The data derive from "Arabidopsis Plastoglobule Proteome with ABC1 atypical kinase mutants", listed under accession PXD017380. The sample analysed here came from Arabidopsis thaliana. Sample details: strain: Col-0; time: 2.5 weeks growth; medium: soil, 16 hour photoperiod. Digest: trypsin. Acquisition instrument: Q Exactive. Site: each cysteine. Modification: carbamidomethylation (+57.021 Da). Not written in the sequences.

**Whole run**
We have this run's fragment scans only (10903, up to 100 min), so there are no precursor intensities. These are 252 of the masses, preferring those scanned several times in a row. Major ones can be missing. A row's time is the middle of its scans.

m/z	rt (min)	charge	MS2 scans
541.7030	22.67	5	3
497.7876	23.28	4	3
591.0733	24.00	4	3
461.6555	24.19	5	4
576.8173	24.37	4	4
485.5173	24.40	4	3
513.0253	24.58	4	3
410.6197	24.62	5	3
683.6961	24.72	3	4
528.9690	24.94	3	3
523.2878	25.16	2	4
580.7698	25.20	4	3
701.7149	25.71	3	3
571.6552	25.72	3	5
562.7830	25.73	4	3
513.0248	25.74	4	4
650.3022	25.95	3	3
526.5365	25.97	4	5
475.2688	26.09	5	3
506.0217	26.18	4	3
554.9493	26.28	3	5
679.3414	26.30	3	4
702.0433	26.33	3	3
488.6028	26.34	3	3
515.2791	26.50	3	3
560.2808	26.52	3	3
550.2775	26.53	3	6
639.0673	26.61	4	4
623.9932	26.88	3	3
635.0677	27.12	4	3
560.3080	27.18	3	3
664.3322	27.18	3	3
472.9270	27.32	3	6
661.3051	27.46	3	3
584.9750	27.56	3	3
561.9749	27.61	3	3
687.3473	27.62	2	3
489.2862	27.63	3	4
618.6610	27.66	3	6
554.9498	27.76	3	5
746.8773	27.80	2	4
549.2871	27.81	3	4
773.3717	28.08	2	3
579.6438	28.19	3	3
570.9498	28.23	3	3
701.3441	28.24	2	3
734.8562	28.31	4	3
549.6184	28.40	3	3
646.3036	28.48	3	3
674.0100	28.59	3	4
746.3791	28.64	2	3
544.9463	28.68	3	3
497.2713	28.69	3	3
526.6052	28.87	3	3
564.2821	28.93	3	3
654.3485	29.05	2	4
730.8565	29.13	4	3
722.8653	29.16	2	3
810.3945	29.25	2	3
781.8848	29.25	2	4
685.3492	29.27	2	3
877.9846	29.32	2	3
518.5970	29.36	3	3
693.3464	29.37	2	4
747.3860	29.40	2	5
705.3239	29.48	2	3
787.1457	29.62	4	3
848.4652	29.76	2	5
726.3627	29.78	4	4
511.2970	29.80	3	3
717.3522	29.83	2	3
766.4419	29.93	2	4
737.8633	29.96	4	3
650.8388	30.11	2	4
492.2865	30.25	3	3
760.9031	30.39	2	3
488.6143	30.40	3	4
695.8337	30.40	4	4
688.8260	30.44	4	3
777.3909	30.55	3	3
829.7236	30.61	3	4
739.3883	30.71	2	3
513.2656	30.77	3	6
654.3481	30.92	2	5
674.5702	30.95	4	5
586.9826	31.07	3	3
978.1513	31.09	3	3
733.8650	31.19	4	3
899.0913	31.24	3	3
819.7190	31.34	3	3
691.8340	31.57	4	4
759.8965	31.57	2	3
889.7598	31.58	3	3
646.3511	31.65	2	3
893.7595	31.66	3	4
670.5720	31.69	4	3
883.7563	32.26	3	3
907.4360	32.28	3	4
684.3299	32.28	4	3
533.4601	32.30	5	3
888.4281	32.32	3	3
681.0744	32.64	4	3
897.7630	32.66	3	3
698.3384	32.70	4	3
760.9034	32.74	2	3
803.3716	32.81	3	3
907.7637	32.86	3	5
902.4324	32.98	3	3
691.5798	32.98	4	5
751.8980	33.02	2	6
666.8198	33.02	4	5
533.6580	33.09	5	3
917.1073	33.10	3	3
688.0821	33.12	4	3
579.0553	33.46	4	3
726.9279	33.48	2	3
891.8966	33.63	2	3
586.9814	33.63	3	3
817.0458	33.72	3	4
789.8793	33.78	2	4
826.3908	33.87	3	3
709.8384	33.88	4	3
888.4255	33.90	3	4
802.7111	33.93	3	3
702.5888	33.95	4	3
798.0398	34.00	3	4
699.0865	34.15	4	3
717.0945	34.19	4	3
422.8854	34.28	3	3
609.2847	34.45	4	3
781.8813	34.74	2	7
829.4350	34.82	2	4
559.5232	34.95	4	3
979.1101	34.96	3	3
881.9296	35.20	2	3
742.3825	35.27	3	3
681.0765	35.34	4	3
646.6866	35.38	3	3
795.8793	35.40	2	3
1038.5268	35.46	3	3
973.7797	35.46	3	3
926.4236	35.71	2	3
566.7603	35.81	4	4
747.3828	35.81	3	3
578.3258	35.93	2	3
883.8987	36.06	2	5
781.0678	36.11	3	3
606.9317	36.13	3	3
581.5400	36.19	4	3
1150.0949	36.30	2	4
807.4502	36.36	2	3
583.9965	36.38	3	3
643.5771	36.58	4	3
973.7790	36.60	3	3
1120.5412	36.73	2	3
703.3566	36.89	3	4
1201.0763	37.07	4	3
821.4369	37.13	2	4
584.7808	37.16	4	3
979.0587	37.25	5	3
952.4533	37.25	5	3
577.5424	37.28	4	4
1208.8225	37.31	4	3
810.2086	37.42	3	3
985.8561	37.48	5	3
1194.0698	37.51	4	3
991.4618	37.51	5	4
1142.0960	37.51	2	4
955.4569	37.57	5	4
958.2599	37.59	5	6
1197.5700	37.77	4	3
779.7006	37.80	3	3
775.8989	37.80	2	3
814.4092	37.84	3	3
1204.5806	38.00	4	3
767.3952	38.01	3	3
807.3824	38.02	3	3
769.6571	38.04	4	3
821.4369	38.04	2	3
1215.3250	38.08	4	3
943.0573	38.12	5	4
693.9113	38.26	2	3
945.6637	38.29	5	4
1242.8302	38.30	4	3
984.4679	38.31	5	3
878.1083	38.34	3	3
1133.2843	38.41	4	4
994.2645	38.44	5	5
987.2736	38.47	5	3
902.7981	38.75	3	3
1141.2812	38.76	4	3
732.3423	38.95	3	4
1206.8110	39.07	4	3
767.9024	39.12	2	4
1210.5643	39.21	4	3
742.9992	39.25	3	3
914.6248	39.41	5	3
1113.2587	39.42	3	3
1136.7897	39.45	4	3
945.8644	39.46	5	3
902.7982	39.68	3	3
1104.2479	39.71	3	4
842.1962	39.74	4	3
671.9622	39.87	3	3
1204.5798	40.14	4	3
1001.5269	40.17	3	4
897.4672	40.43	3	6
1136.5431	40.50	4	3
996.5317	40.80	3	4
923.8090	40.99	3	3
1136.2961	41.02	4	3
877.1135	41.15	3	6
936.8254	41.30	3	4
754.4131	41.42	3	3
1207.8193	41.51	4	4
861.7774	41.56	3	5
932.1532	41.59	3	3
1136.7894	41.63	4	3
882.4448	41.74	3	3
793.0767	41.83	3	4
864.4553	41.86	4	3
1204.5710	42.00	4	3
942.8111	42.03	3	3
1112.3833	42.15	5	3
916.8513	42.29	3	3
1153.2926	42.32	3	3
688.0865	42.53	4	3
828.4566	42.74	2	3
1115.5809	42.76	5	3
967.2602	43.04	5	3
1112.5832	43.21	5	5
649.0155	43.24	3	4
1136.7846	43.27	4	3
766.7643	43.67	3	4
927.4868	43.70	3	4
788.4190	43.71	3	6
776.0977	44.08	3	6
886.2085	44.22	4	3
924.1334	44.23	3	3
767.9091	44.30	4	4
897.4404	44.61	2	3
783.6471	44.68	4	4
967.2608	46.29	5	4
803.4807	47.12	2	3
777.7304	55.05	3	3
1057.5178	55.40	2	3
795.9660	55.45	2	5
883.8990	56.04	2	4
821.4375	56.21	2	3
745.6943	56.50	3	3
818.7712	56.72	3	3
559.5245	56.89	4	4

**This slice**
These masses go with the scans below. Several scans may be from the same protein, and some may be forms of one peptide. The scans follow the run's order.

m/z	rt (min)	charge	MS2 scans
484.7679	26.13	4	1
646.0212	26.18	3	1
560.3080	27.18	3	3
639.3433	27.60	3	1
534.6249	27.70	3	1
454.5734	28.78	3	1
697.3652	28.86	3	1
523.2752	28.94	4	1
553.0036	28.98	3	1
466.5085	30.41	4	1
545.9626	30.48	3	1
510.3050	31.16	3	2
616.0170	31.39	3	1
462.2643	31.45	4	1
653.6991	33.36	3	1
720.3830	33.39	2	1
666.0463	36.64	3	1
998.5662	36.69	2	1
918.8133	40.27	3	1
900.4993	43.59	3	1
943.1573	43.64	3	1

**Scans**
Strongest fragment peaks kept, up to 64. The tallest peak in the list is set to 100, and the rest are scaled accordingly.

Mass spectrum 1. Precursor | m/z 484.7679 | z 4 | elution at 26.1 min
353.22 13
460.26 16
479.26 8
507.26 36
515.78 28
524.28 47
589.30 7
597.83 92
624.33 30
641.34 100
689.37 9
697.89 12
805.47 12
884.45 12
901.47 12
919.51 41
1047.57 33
First choice: EKIGNLSFQNYRPNKK (fairly confident, 90%)
Source protein: Cytochrome f (petA, P56771)
Peaks accounted for:
353.22 13 b3-H2O
460.26 16 y7++
479.26 8 ?
507.26 36 ?
515.78 28 y8-NH3++
524.28 47 y8++
589.30 7 y9-NH3++
597.83 92 y9++
624.33 30 ?
641.34 100 y10++
689.37 9 y11-NH3++
697.89 12 y11++
805.47 12 y6
884.45 12 ?
901.47 12 ?
919.51 41 y7
1047.57 33 y8

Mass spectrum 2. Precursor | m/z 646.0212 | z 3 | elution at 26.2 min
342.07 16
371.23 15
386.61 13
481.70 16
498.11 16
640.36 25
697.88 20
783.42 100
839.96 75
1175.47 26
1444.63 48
First choice: EKIGNLSFQNYRPNKK (tentative, 60%) / anything else (tentative, 40%)
Source protein: Cytochrome f (petA, P56771), if the peptide is right
Peaks accounted for:
342.07 16 ?
371.23 15 b3
386.61 13 ?
481.70 16 ?
498.11 16 ?
640.36 25 ?
697.88 20 y11++
783.42 100 y13++
839.96 75 y14++
1175.47 26 ?
1444.63 48 ?

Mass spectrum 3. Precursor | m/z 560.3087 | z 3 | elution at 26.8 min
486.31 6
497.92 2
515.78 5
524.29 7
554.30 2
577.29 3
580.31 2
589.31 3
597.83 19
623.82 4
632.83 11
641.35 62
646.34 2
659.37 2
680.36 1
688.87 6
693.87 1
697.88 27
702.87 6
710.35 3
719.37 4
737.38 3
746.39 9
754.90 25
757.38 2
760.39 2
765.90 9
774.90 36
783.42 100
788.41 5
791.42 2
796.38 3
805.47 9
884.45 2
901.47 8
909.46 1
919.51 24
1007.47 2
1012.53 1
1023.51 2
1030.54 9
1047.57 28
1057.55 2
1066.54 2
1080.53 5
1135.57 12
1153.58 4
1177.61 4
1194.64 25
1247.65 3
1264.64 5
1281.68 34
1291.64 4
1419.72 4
Relative to scan 1, the neutral mass is about 257.14 Da lighter. Recurring here: that scan's y6, y7, y8, y8++, y9++, y10++ and y11++.
First choice: IGNLSFQNYRPNKK (confident, 99%)
Source protein: Cytochrome f (petA, P56771)
Peaks accounted for:
486.31 6 y4
497.92 2 ?
515.78 5 y8-NH3++
524.29 7 y8++
554.30 2 precursor-H2O+++
577.29 3 ?
580.31 2 ?
589.31 3 y9-NH3++
597.83 19 y9++
623.82 4 ?
632.83 11 y10-NH3++
641.35 62 y10++
646.34 2 ?
659.37 2 ?
680.36 1 ?
688.87 6 y11-H2O++
693.87 1 ?
697.88 27 y11++
702.87 6 ?
710.35 3 ?
719.37 4 ?
737.38 3 ?
746.39 9 y12-NH3++
754.90 25 y12++
757.38 2 ?
760.39 2 b7
765.90 9 ?
774.90 36 y13-NH3++
783.42 100 y13++
788.41 5 ?
791.42 2 ?
796.38 3 ?
805.47 9 y6
884.45 2 ?
901.47 8 ?
909.46 1 ?
919.51 24 y7
1007.47 2 ?
1012.53 1 ?
1023.51 2 ?
1030.54 9 y8-NH3
1047.57 28 y8
1057.55 2 ?
1066.54 2 ?
1080.53 5 ?
1135.57 12 ?
1153.58 4 ?
1177.61 4 y9-NH3
1194.64 25 y9
1247.65 3 ?
1264.64 5 y10-NH3
1281.68 34 y10
1291.64 4 ?
1419.72 4 ?

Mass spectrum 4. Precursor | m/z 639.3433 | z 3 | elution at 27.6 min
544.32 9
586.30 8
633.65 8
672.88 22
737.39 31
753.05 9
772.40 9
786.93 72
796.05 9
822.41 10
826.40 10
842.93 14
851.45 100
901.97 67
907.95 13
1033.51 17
First choice: LTEVEEESIRLQEGKR (fairly confident, 90%)
Source protein: Clp protease adapter protein ClpF, chloroplastic (CLPF, Q67Y99)
Peaks accounted for:
544.32 9 ?
586.30 8 ?
633.65 8 ?
672.88 22 y11++
737.39 31 y12++
753.05 9 ?
772.40 9 ?
786.93 72 y13++
796.05 9 ?
822.41 10 ?
826.40 10 ?
842.93 14 y14-NH3++
851.45 100 y14++
901.97 67 y15++
907.95 13 ?
1033.51 17 ?

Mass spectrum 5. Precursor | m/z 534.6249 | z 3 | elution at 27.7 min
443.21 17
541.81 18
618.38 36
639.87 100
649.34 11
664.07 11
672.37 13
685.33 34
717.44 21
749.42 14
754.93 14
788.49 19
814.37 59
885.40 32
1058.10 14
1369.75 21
First choice: DENRGLEAVETLKK (fairly confident, 90%)
Source protein: (+)-neomenthol dehydrogenase (SDR1, Q9M2E2)
Peaks accounted for:
443.21 17 b8++
541.81 18 ?
618.38 36 y5
639.87 100 ?
649.34 11 ?
664.07 11 ?
672.37 13 ?
685.33 34 b6
717.44 21 y6
749.42 14 ?
754.93 14 ?
788.49 19 y7
814.37 59 b7
885.40 32 b8
1058.10 14 ?
1369.75 21 ?

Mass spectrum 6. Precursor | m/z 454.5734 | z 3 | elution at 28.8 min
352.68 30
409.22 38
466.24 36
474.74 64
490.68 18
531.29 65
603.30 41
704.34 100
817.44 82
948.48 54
First choice: NSVLMITHYQR (confident, 99%)
Source protein: ABC transporter I family member 6, chloroplastic (ABCI6, Q9CAF5)
Peaks accounted for:
352.68 30 y5++
409.22 38 y6++
466.24 36 y3
474.74 64 y7++
490.68 18 ?
531.29 65 y8++
603.30 41 y4
704.34 100 y5
817.44 82 y6
948.48 54 y7

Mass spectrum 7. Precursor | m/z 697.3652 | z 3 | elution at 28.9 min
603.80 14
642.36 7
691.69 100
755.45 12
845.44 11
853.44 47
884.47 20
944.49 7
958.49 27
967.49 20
First choice: RLDSIGLENTEANRQAFR (fairly confident, 90%)
Source protein: Fructose-bisphosphate aldolase 2, chloroplastic (FBA2, Q944G9)
Peaks accounted for:
603.80 14 y10++
642.36 7 b6
691.69 100 precursor-NH3+++
755.45 12 b7
845.44 11 y7-NH3
853.44 47 y15++
884.47 20 ?
944.49 7 ?
958.49 27 b17++
967.49 20 y17++

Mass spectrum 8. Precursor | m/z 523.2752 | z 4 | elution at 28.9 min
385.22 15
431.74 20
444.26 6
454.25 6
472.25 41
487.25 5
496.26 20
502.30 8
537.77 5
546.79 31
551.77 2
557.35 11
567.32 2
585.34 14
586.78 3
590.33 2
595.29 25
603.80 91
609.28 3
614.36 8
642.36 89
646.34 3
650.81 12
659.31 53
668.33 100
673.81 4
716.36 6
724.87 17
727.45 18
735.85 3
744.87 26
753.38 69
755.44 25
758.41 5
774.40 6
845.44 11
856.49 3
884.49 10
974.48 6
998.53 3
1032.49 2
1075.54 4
Same neutral mass as scan 7, in a different charge state and at about the same time. Recurring here: scan 7's b6, b7 and y10++.
First choice: RLDSIGLENTEANRQAFR (confident, 99%)
Source protein: Fructose-bisphosphate aldolase 2, chloroplastic (FBA2, Q944G9)
Peaks accounted for:
385.22 15 b3
431.74 20 y7++
444.26 6 a4
454.25 6 b4-H2O
472.25 41 b4
487.25 5 y8-H2O++
496.26 20 y8++
502.30 8 ?
537.77 5 y9-H2O++
546.79 31 y9++
551.77 2 ?
557.35 11 a5
567.32 2 b5-H2O
585.34 14 b5
586.78 3 ?
590.33 2 ?
595.29 25 y10-NH3++
603.80 91 y10++
609.28 3 ?
614.36 8 a6
642.36 89 b6
646.34 3 ?
650.81 12 ?
659.31 53 ?
668.33 100 y11++
673.81 4 ?
716.36 6 y12-NH3++
724.87 17 y12++
727.45 18 a7
735.85 3 ?
744.87 26 y13-NH3++
753.38 69 y13++
755.44 25 b7
758.41 5 ?
774.40 6 y6-NH3
845.44 11 y7-NH3
856.49 3 a8
884.49 10 b8
974.48 6 y8-NH3
998.53 3 b9
1032.49 2 ?
1075.54 4 y9-NH3

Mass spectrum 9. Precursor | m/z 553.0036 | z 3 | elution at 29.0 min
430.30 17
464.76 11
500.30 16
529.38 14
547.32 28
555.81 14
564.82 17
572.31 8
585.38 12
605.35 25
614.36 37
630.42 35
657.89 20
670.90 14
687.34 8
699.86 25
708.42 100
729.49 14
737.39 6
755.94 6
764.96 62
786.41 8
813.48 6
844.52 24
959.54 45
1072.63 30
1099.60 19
First choice: KLTGGKLDDVTVIVAK (confident, 99%)
Source protein: Probable protein phosphatase 2C 26 (At2g30170, O64730)
Peaks accounted for:
430.30 17 y4
464.76 11 b9++
500.30 16 ?
529.38 14 y5
547.32 28 precursor-NH3+++
555.81 14 b11-H2O++
564.82 17 b11++
572.31 8 ?
585.38 12 b6
605.35 25 b12-H2O++
614.36 37 b12++
630.42 35 y6
657.89 20 y13++
670.90 14 b13++
687.34 8 ?
699.86 25 ?
708.42 100 y14++
729.49 14 y7
737.39 6 ?
755.94 6 b15++
764.96 62 y15++
786.41 8 ?
813.48 6 b8
844.52 24 y8
959.54 45 y9
1072.63 30 y10
1099.60 19 ?

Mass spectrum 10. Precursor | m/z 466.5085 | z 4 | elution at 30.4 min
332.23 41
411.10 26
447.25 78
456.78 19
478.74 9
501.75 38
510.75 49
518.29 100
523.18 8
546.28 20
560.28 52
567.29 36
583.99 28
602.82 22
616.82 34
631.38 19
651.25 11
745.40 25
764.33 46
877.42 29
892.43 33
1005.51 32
First choice: IPYDM(ox)QLKQVLAN(deam)GKK (fairly confident, 90%) / IP(ox)YDMQLKQVLAN(deam)GKK (doubtful, 5%)
Source protein: Cytochrome f (petA, P56771)
Peaks accounted for, taking the likeliest candidate:
332.23 41 y3
411.10 26 ?
447.25 78 y4
456.78 19 ?
478.74 9 ?
501.75 38 ?
510.75 49 ?
518.29 100 y5
523.18 8 ?
546.28 20 ?
560.28 52 ?
567.29 36 b9++
583.99 28 y15+++
602.82 22 ?
616.82 34 b10++
631.38 19 y6
651.25 11 int PYDM(ox)Q
745.40 25 y13++
764.33 46 b6
877.42 29 b7
892.43 33 ?
1005.51 32 b8

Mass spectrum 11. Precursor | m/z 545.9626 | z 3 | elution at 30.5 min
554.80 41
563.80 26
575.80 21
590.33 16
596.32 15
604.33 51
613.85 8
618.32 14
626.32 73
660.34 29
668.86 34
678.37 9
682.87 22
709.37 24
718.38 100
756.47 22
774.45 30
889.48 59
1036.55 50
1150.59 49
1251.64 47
First choice: TVALTNFDTERLQK (confident, 99%)
Source protein: hypothetical protein (AT9943_LOCUS7852, A0A7G2EEC1)
Peaks accounted for:
554.80 41 ?
563.80 26 ?
575.80 21 y9++
590.33 16 ?
596.32 15 ?
604.33 51 ?
613.85 8 ?
618.32 14 ?
626.32 73 y10++
660.34 29 ?
668.86 34 ?
678.37 9 ?
682.87 22 y11++
709.37 24 ?
718.38 100 y12++
756.47 22 ?
774.45 30 y6
889.48 59 y7
1036.55 50 y8
1150.59 49 y9
1251.64 47 y10

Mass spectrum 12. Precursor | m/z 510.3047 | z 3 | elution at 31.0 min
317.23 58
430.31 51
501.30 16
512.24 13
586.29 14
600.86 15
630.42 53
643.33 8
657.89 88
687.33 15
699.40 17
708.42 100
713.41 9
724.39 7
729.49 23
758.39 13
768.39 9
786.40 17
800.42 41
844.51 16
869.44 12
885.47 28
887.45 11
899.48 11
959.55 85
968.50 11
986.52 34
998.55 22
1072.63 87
Against scan 9, this peptide measures about 128.10 Da lighter. Shared peaks include that scan's y4, y6, y7, y8, y9, y10, y13++ and y14++.
First choice: LTGGKLDDVTVIVAK (confident, 99%)
Source protein: Probable protein phosphatase 2C 26 (At2g30170, O64730)
Peaks accounted for:
317.23 58 ?
430.31 51 y4
501.30 16 ?
512.24 13 ?
586.29 14 ?
600.86 15 y11++
630.42 53 y6
643.33 8 ?
657.89 88 y13++
687.33 15 ?
699.40 17 y14-H2O++
708.42 100 y14++
713.41 9 ?
724.39 7 ?
729.49 23 y7
758.39 13 ?
768.39 9 ?
786.40 17 ?
800.42 41 b8
844.51 16 y8
869.44 12 ?
885.47 28 ?
887.45 11 ?
899.48 11 b9
959.55 85 y9
968.50 11 ?
986.52 34 ?
998.55 22 ?
1072.63 87 y10

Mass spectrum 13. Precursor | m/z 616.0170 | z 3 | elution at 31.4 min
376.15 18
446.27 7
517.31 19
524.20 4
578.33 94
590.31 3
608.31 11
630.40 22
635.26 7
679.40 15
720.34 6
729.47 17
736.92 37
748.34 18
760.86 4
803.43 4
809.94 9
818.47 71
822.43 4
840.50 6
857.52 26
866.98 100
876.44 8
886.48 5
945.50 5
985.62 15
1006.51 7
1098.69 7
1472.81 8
First choice: IPYDMQLKQVLANGKK (confident, 99%)
Source protein: Cytochrome f (petA, P56771)
Peaks accounted for:
376.15 18 ?
446.27 7 y4
517.31 19 y5
524.20 4 ?
578.33 94 y15+++
590.31 3 ?
608.31 11 ?
630.40 22 y6
635.26 7 int PYDMQ
679.40 15 y12++
720.34 6 a6
729.47 17 y7
736.92 37 y13++
748.34 18 b6
760.86 4 ?
803.43 4 ?
809.94 9 y14-NH3++
818.47 71 ?
822.43 4 ?
840.50 6 y8-NH3
857.52 26 y8
866.98 100 y15++
876.44 8 ?
886.48 5 ?
945.50 5 ?
985.62 15 y9
1006.51 7 ?
1098.69 7 y10
1472.81 8 y13

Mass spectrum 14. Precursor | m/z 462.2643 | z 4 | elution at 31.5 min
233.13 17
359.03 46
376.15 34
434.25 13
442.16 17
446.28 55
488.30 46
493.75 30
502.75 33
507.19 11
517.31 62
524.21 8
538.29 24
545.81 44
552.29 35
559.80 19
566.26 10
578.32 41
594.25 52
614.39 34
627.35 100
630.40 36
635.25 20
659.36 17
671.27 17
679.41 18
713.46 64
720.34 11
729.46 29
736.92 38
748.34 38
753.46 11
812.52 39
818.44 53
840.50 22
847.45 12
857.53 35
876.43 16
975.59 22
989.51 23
The same neutral mass as scan 13, at another charge and at about the same time. The peaks in common include that scan's y4, y5, y6, y7, y8, y12++, y13++ and y15+++.
First choice: IPYDMQLKQVLANGKK (confident, 99%)
Source protein: Cytochrome f (petA, P56771)
Peaks accounted for:
233.13 17 ?
359.03 46 ?
376.15 34 int PYD
434.25 13 ?
442.16 17 ?
446.28 55 y4
488.30 46 ?
493.75 30 ?
502.75 33 ?
507.19 11 int PYDM
517.31 62 y5
524.21 8 ?
538.29 24 ?
545.81 44 ?
552.29 35 ?
559.80 19 ?
566.26 10 ?
578.32 41 y15+++
594.25 52 ?
614.39 34 ?
627.35 100 ?
630.40 36 y6
635.25 20 int PYDMQ
659.36 17 ?
671.27 17 ?
679.41 18 y12++
713.46 64 ?
720.34 11 a6
729.46 29 y7
736.92 38 y13++
748.34 38 b6
753.46 11 ?
812.52 39 ?
818.44 53 y14++
840.50 22 y8-NH3
847.45 12 ?
857.53 35 y8
876.43 16 ?
975.59 22 ?
989.51 23 b8

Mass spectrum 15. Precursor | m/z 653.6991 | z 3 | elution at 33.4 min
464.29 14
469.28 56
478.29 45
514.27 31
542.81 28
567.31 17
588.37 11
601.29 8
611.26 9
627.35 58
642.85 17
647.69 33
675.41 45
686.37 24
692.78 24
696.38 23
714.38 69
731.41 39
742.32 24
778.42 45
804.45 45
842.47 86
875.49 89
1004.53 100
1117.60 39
First choice: LRDEISKLEAESLAVSAK (confident, 99%)
Source protein: Clp protease adapter protein ClpF, chloroplastic (CLPF, Q67Y99)
Peaks accounted for:
464.29 14 ?
469.28 56 b8-H2O++
478.29 45 b8++
514.27 31 b4
542.81 28 b9++
567.31 17 ?
588.37 11 y6
601.29 8 ?
611.26 9 ?
627.35 58 b5
642.85 17 b11++
647.69 33 precursor-H2O+++
675.41 45 y7
686.37 24 b12++
692.78 24 ?
696.38 23 b6-H2O
714.38 69 b6
731.41 39 ?
742.32 24 ?
778.42 45 b14++
804.45 45 y8
842.47 86 b7
875.49 89 y9
1004.53 100 y10
1117.60 39 y11

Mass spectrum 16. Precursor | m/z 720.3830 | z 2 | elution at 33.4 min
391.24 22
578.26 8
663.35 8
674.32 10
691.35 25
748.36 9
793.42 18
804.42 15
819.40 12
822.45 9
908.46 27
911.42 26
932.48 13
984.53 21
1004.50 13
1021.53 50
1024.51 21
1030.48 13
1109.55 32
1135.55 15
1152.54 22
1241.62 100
First choice: VVGYLDNKGYLQA (fairly confident, 90%)
Source protein: Adenylyl-sulfate kinase 1, chloroplastic (APK1, Q43295)
Peaks accounted for:
391.24 22 ?
578.26 8 ?
663.35 8 ?
674.32 10 ?
691.35 25 ?
748.36 9 ?
793.42 18 y7
804.42 15 ?
819.40 12 ?
822.45 9 ?
908.46 27 y8
911.42 26 ?
932.48 13 ?
984.53 21 ?
1004.50 13 y9-NH3
1021.53 50 y9
1024.51 21 ?
1030.48 13 ?
1109.55 32 b10
1135.55 15 ?
1152.54 22 ?
1241.62 100 y11

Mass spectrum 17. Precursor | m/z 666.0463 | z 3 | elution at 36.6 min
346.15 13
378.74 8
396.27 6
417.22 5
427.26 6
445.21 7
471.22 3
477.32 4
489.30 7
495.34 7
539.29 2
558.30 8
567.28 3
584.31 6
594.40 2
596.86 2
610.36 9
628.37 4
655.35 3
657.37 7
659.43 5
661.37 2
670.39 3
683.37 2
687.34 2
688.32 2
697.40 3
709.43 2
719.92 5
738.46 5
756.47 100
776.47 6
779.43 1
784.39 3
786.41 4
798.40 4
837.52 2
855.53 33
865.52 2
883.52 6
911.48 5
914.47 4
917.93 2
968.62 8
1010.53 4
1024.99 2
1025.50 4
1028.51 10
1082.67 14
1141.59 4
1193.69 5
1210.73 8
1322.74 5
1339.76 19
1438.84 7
First choice: MVDVLVEQNIVPGIKVDK (confident, 99%)
Source protein: Fructose-bisphosphate aldolase 2, chloroplastic (FBA2, Q944G9) (or a close relative)
Peaks accounted for:
346.15 13 b3
378.74 8 y7++
396.27 6 ?
417.22 5 ?
427.26 6 ?
445.21 7 b4
471.22 3 int VEQN
477.32 4 ?
489.30 7 y4
495.34 7 int PGIKV
539.29 2 ?
558.30 8 b5
567.28 3 ?
584.31 6 ?
594.40 2 ?
596.86 2 y11-H2O++
610.36 9 int PGIKVD
628.37 4 ?
655.35 3 ?
657.37 7 b6
659.43 5 ?
661.37 2 y12-H2O++
670.39 3 y12++
683.37 2 ?
687.34 2 ?
688.32 2 ?
697.40 3 ?
709.43 2 ?
719.92 5 y13++
738.46 5 y7-H2O
756.47 100 y7
776.47 6 y14++
779.43 1 ?
784.39 3 ?
786.41 4 b7
798.40 4 ?
837.52 2 y8-H2O
855.53 33 y8
865.52 2 ?
883.52 6 y16++
911.48 5 ?
914.47 4 b8
917.93 2 ?
968.62 8 y9
1010.53 4 ?
1024.99 2 ?
1025.50 4 ?
1028.51 10 b9
1082.67 14 y10
1141.59 4 b10
1193.69 5 y11-NH3
1210.73 8 y11
1322.74 5 y12-NH3
1339.76 19 y12
1438.84 7 y13

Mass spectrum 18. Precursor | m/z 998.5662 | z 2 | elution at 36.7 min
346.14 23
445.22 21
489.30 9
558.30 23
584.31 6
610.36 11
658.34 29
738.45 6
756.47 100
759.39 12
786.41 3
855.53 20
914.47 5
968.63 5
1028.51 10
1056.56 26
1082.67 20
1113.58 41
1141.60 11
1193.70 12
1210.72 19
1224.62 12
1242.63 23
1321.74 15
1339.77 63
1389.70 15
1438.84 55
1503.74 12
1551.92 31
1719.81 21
The same neutral mass as scan 17, in a different charge state and at about the same time. Recurring here: that scan's y4, y7, y8, y9, y10, y11, y12 and y13.
First choice: MVDVLVEQNIVPGIKVDK (confident, 99%)
Source protein: Fructose-bisphosphate aldolase 2, chloroplastic (FBA2, Q944G9) (or a close relative)
Peaks accounted for:
346.14 23 b3
445.22 21 b4
489.30 9 y4
558.30 23 b5
584.31 6 ?
610.36 11 int PGIKVD
658.34 29 ?
738.45 6 y7-H2O
756.47 100 y7
759.39 12 ?
786.41 3 b7
855.53 20 y8
914.47 5 b8
968.63 5 y9
1028.51 10 b9
1056.56 26 ?
1082.67 20 y10
1113.58 41 ?
1141.60 11 b10
1193.70 12 y11-NH3
1210.72 19 y11
1224.62 12 ?
1242.63 23 ?
1321.74 15 y12-H2O
1339.77 63 y12
1389.70 15 ?
1438.84 55 y13
1503.74 12 ?
1551.92 31 y14
1719.81 21 ?
Probably mixed in: YIDTNFEGPSLTPDGLEK, charge 2, m/z 998.49; its peaks: y6 658.34, y7 759.39, y10 1056.56, y11 1113.58, y12 1242.63, y13 1389.70, y14 1503.74, y16 1719.81

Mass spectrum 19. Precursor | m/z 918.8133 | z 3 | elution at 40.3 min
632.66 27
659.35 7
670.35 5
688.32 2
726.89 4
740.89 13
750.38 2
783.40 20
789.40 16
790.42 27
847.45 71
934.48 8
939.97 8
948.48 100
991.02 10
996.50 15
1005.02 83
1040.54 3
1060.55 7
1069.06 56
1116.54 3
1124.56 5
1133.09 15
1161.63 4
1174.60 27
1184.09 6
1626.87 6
First choice: YELEAFEESIIKKP(ox)SDLKEQDVK (doubtful, 35%) / anything else (leaning, 65%)
Source protein: Probable E3 ubiquitin-protein ligase ARI15 (ARI15, Q84RQ8), if the peptide is right
Peaks accounted for:
632.66 27 ?
659.35 7 ?
670.35 5 ?
688.32 2 ?
726.89 4 ?
740.89 13 ?
750.38 2 ?
783.40 20 ?
789.40 16 ?
790.42 27 ?
847.45 71 b14++
934.48 8 ?
939.97 8 b16-NH3++
948.48 100 b16++
991.02 10 ?
996.50 15 b17-NH3++
1005.02 83 b17++
1040.54 3 ?
1060.55 7 b18-NH3++
1069.06 56 b18++
1116.54 3 ?
1124.56 5 ?
1133.09 15 ?
1161.63 4 ?
1174.60 27 y10
1184.09 6 ?
1626.87 6 ?

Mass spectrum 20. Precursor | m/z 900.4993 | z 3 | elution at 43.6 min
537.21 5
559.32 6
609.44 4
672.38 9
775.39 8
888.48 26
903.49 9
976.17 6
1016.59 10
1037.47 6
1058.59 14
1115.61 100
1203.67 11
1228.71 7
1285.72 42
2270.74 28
First choice: TQFGKLDILVNNAGIGGIITDAEALR (fairly confident, 90%)
Source protein: (+)-neomenthol dehydrogenase (SDR1, Q9M2E2)
Peaks accounted for:
537.21 5 ?
559.32 6 y5
609.44 4 ?
672.38 9 b12++
775.39 8 y7
888.48 26 y8
903.49 9 b8
976.17 6 ?
1016.59 10 b9
1037.47 6 ?
1058.59 14 y10
1115.61 100 y11
1203.67 11 ?
1228.71 7 y12
1285.72 42 y13
2270.74 28 ?

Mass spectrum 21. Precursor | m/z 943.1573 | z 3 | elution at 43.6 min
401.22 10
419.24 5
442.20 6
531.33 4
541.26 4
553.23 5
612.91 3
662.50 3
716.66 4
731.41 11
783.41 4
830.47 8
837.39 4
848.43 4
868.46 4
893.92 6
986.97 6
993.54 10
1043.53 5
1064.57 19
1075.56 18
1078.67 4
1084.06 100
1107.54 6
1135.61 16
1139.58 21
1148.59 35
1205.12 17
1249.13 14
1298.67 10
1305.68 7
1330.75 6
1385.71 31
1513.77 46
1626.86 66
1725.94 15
First choice: FALSIEPTNEVLQSYAAYVAELRDK (confident, 99%)
Source protein: Probable hydroxyacylglutathione hydrolase 2, chloroplastic (GLX2-4, Q8LDW8)
Peaks accounted for:
401.22 10 b4-H2O
419.24 5 ?
442.20 6 ?
531.33 4 y4
541.26 4 ?
553.23 5 ?
612.91 3 ?
662.50 3 ?
716.66 4 ?
731.41 11 y6
783.41 4 ?
830.47 8 y7
837.39 4 ?
848.43 4 ?
868.46 4 ?
893.92 6 ?
986.97 6 ?
993.54 10 y8
1043.53 5 ?
1064.57 19 y9
1075.56 18 ?
1078.67 4 ?
1084.06 100 y19++
1107.54 6 ?
1135.61 16 y10
1139.58 21 y20-H2O++
1148.59 35 y20++
1205.12 17 y21++
1249.13 14 ?
1298.67 10 y11
1305.68 7 ?
1330.75 6 ?
1385.71 31 y12
1513.77 46 y13
1626.86 66 y14
1725.94 15 ?

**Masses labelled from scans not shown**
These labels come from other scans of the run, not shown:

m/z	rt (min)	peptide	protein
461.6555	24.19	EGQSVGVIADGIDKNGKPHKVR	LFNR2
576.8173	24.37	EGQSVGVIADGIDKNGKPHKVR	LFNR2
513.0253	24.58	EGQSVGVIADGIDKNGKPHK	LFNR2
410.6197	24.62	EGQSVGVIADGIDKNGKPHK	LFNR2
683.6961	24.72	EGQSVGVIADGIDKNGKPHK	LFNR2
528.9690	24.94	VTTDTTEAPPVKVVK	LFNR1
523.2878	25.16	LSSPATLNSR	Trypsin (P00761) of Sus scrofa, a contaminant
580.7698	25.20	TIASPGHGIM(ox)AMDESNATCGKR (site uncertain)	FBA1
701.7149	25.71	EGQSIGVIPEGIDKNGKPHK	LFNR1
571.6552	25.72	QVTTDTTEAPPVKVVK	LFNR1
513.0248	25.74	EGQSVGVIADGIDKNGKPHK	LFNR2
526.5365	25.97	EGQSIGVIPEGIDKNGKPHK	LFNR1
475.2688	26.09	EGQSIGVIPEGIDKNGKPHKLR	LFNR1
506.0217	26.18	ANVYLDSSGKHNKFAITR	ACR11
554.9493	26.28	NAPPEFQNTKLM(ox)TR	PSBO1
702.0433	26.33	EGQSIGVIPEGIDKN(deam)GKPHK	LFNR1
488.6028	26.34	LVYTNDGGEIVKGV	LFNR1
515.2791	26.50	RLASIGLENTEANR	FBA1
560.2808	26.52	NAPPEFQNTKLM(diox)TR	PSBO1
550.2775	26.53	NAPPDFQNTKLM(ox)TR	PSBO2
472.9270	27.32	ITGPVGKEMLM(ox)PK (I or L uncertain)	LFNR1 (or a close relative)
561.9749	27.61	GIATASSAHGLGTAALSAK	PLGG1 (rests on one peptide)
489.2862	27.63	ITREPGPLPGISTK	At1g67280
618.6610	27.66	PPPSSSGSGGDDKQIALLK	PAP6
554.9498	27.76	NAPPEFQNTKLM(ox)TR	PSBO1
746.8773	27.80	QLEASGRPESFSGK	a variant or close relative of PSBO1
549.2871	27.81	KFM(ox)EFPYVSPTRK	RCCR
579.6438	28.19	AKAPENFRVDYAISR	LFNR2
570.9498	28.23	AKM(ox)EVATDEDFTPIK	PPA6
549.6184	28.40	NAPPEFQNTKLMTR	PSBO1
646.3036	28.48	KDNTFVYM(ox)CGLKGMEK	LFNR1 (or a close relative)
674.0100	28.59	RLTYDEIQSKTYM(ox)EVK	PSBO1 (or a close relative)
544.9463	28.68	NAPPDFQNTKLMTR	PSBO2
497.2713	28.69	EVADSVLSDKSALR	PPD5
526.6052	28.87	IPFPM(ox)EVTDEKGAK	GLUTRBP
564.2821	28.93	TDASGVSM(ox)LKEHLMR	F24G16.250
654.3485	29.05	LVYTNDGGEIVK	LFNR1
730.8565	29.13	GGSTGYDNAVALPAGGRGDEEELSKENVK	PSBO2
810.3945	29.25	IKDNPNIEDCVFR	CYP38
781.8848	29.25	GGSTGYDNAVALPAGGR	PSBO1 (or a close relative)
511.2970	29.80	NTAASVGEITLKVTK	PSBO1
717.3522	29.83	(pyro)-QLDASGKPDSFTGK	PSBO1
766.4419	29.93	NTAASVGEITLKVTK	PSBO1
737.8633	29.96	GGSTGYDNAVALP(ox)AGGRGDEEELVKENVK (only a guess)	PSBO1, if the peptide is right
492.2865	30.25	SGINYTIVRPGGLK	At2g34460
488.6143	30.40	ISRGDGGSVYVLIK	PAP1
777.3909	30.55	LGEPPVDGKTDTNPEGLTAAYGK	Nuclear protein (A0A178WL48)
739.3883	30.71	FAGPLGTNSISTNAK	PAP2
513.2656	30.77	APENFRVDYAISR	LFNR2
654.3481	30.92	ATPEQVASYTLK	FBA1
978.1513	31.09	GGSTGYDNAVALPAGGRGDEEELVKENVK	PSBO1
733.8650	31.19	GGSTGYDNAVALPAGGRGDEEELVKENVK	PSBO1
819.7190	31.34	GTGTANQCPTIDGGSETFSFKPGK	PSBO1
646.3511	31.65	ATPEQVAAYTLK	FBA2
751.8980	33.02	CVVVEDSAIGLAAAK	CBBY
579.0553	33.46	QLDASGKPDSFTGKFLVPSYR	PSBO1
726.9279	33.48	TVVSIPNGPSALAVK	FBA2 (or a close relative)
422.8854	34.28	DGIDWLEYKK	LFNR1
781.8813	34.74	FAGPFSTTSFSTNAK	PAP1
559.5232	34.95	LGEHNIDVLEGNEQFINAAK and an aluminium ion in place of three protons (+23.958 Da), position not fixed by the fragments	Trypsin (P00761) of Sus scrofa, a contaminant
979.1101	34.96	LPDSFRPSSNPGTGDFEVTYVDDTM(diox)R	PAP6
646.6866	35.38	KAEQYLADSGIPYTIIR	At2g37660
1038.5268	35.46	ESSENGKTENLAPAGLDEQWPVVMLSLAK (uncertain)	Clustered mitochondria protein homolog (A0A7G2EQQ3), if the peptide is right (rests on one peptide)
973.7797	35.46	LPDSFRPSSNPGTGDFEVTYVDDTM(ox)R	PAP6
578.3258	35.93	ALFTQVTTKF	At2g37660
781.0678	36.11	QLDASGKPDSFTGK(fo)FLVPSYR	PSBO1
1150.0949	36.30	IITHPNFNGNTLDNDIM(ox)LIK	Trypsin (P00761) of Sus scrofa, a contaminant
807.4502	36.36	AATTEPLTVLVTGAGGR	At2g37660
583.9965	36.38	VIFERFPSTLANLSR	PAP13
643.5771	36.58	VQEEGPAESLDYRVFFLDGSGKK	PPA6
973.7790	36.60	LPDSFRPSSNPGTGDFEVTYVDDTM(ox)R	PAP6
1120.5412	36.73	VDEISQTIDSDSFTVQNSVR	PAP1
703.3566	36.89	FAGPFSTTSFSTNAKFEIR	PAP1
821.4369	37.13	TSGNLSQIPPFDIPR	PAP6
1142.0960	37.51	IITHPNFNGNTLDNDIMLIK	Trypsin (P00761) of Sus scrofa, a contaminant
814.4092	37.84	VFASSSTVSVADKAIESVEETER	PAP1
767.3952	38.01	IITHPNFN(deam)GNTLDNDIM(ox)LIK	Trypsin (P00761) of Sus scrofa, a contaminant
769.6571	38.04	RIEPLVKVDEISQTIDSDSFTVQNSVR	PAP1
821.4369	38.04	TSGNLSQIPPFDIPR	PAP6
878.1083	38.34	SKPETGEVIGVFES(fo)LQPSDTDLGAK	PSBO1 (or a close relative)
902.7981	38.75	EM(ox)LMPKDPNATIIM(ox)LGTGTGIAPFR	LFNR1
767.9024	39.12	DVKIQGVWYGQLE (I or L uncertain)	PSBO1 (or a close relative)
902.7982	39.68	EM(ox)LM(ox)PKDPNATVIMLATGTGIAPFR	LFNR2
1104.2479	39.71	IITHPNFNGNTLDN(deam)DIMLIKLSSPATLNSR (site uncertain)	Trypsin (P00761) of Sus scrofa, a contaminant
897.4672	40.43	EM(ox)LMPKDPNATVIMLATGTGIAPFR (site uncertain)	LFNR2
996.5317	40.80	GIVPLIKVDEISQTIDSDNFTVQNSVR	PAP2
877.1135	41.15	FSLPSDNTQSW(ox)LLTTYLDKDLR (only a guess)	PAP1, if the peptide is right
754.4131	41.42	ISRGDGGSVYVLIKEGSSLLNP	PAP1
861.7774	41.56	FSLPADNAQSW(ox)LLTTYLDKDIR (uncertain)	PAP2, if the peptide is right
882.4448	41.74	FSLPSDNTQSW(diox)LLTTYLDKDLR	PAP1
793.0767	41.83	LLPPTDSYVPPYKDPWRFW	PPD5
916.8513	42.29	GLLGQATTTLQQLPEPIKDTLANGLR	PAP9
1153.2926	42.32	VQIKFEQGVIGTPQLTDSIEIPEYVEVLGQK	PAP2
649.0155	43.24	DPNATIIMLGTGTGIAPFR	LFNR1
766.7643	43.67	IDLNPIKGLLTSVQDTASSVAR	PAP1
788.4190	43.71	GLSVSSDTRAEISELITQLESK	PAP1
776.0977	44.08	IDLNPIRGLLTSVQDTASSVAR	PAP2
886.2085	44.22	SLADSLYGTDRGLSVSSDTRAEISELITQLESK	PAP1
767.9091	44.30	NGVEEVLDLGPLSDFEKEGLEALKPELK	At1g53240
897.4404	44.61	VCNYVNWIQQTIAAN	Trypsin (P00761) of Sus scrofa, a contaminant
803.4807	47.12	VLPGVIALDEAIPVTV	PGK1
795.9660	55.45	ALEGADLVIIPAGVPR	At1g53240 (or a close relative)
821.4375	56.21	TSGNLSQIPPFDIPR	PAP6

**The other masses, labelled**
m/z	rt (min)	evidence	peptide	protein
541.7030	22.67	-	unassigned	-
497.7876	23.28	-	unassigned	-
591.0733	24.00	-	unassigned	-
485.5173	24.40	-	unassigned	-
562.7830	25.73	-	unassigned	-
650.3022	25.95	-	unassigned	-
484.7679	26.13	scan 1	EKIGNLSFQNYRPNKK	petA
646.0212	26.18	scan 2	EKIGNLSFQNYRPNKK (uncertain)	petA, if the peptide is right
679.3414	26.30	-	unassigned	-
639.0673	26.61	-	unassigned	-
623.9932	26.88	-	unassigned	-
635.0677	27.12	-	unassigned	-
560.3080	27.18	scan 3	IGNLSFQNYRPNKK	petA
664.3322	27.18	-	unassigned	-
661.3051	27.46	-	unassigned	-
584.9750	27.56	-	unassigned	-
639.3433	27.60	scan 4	LTEVEEESIRLQEGKR	CLPF
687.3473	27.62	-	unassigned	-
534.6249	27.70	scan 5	DENRGLEAVETLKK	SDR1
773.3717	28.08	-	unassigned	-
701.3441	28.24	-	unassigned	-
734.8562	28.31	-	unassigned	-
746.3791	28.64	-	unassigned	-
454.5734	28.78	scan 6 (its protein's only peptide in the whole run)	NSVLMITHYQR	ABCI6 (rests on one peptide)
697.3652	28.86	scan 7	RLDSIGLENTEANRQAFR	FBA2
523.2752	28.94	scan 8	RLDSIGLENTEANRQAFR	FBA2
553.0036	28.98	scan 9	KLTGGKLDDVTVIVAK	At2g30170
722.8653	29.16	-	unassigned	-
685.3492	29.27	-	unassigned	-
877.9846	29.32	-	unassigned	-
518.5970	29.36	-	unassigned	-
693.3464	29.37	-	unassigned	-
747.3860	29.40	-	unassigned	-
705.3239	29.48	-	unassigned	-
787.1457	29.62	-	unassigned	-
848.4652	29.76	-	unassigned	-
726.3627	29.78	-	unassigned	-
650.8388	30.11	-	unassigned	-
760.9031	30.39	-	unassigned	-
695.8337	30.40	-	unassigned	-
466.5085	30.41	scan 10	IPYDM(ox)QLKQVLAN(deam)GKK (site uncertain)	petA
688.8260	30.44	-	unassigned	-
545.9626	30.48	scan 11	TVALTNFDTERLQK	hypothetical protein (A0A7G2EEC1)
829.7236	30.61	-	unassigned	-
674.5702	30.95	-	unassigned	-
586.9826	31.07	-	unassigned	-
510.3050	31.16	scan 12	LTGGKLDDVTVIVAK	At2g30170
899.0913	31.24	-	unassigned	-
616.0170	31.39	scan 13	IPYDMQLKQVLANGKK	petA
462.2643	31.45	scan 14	IPYDMQLKQVLANGKK	petA
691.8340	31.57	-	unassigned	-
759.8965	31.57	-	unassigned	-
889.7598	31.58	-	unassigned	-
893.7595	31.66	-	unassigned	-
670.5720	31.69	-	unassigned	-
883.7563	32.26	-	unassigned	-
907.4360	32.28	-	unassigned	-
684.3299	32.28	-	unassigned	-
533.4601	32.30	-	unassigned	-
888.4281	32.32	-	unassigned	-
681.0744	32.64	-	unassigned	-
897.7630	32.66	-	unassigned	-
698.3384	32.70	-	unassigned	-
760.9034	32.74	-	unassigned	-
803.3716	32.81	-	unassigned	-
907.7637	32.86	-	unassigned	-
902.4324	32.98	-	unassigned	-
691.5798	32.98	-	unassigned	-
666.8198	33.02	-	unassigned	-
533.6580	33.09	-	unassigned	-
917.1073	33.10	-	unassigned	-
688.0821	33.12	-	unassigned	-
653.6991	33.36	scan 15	LRDEISKLEAESLAVSAK	CLPF
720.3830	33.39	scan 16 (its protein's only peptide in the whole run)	VVGYLDNKGYLQA	APK1 (rests on one peptide)
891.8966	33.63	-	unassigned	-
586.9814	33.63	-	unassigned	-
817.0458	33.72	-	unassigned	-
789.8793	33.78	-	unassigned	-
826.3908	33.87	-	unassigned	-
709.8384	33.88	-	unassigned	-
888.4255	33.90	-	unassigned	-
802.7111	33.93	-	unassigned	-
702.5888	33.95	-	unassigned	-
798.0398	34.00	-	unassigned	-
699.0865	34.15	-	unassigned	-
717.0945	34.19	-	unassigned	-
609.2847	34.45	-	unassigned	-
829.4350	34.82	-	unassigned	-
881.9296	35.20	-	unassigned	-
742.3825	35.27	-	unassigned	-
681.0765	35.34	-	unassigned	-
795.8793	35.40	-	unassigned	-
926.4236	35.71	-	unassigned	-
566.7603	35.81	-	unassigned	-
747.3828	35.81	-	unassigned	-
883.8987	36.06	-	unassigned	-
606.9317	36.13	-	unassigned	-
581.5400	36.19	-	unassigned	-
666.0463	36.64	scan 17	MVDVLVEQNIVPGIKVDK	FBA2 (or a close relative)
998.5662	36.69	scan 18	MVDVLVEQNIVPGIKVDK	FBA2 (or a close relative)
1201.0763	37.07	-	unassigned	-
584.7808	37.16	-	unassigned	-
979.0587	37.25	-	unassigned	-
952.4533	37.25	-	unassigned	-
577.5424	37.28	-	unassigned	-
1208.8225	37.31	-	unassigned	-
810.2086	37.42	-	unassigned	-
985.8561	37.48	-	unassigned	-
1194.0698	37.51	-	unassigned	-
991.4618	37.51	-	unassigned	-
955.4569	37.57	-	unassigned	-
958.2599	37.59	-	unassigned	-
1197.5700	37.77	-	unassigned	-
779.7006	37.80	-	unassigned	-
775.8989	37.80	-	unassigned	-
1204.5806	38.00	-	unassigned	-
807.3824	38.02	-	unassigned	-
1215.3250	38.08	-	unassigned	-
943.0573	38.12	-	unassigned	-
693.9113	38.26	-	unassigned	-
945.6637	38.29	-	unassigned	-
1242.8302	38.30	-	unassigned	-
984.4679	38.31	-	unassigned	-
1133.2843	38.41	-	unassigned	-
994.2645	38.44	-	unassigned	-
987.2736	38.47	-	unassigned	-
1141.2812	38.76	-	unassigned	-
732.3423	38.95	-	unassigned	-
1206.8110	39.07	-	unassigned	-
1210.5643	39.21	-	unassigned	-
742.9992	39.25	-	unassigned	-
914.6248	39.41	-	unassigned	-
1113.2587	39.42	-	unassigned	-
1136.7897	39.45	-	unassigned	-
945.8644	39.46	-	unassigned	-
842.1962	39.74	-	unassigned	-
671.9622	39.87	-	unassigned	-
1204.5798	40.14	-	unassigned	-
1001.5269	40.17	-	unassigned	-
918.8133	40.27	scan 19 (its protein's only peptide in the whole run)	YELEAFEESIIKKP(ox)SDLKEQDVK (only a guess)	ARI15, if the peptide is right (rests on one peptide)
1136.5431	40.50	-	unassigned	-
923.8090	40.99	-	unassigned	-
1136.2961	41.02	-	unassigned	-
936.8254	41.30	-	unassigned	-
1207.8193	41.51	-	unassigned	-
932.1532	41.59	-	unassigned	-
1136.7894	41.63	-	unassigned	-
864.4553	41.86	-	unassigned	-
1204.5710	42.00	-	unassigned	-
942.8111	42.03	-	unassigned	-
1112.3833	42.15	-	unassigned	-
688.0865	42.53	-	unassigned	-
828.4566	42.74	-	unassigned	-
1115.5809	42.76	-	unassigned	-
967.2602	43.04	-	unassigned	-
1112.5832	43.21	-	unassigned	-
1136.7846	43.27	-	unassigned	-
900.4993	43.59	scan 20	TQFGKLDILVNNAGIGGIITDAEALR	SDR1
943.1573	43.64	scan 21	FALSIEPTNEVLQSYAAYVAELRDK	GLX2-4
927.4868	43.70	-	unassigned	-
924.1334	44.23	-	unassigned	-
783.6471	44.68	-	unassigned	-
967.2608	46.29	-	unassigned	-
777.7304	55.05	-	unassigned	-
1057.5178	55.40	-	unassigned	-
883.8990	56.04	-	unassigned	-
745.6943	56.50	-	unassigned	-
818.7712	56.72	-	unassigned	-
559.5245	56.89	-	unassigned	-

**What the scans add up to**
- Scans 1, 3, 10, 13 and 14: 3 peptides of Cytochrome f (petA, P56771). These scans cover residues 86-101 and 130-145 of its 320 residues. Scan 2 may belong here too.
- Scans 4 and 15: 2 peptides of Clp protease adapter protein ClpF, chloroplastic (CLPF, Q67Y99). These scans cover residues 126-141 and 178-195 of its 330 residues.
- Scans 5 and 20: 2 peptides of (+)-neomenthol dehydrogenase (SDR1, Q9M2E2). These scans cover residues 39-52 and 83-108 of its 296 residues.
- Scans 7, 8, 17 and 18: 2 peptides of Fructose-bisphosphate aldolase 2, chloroplastic (FBA2, Q944G9). These scans cover residues 82-99 and 132-149 of its 398 residues. 1 of the peptides could also come from a close relative.
- Scans 9 and 12: 2 peptides of Probable protein phosphatase 2C 26 (At2g30170, O64730). These scans cover residues 279-294 of its 298 residues.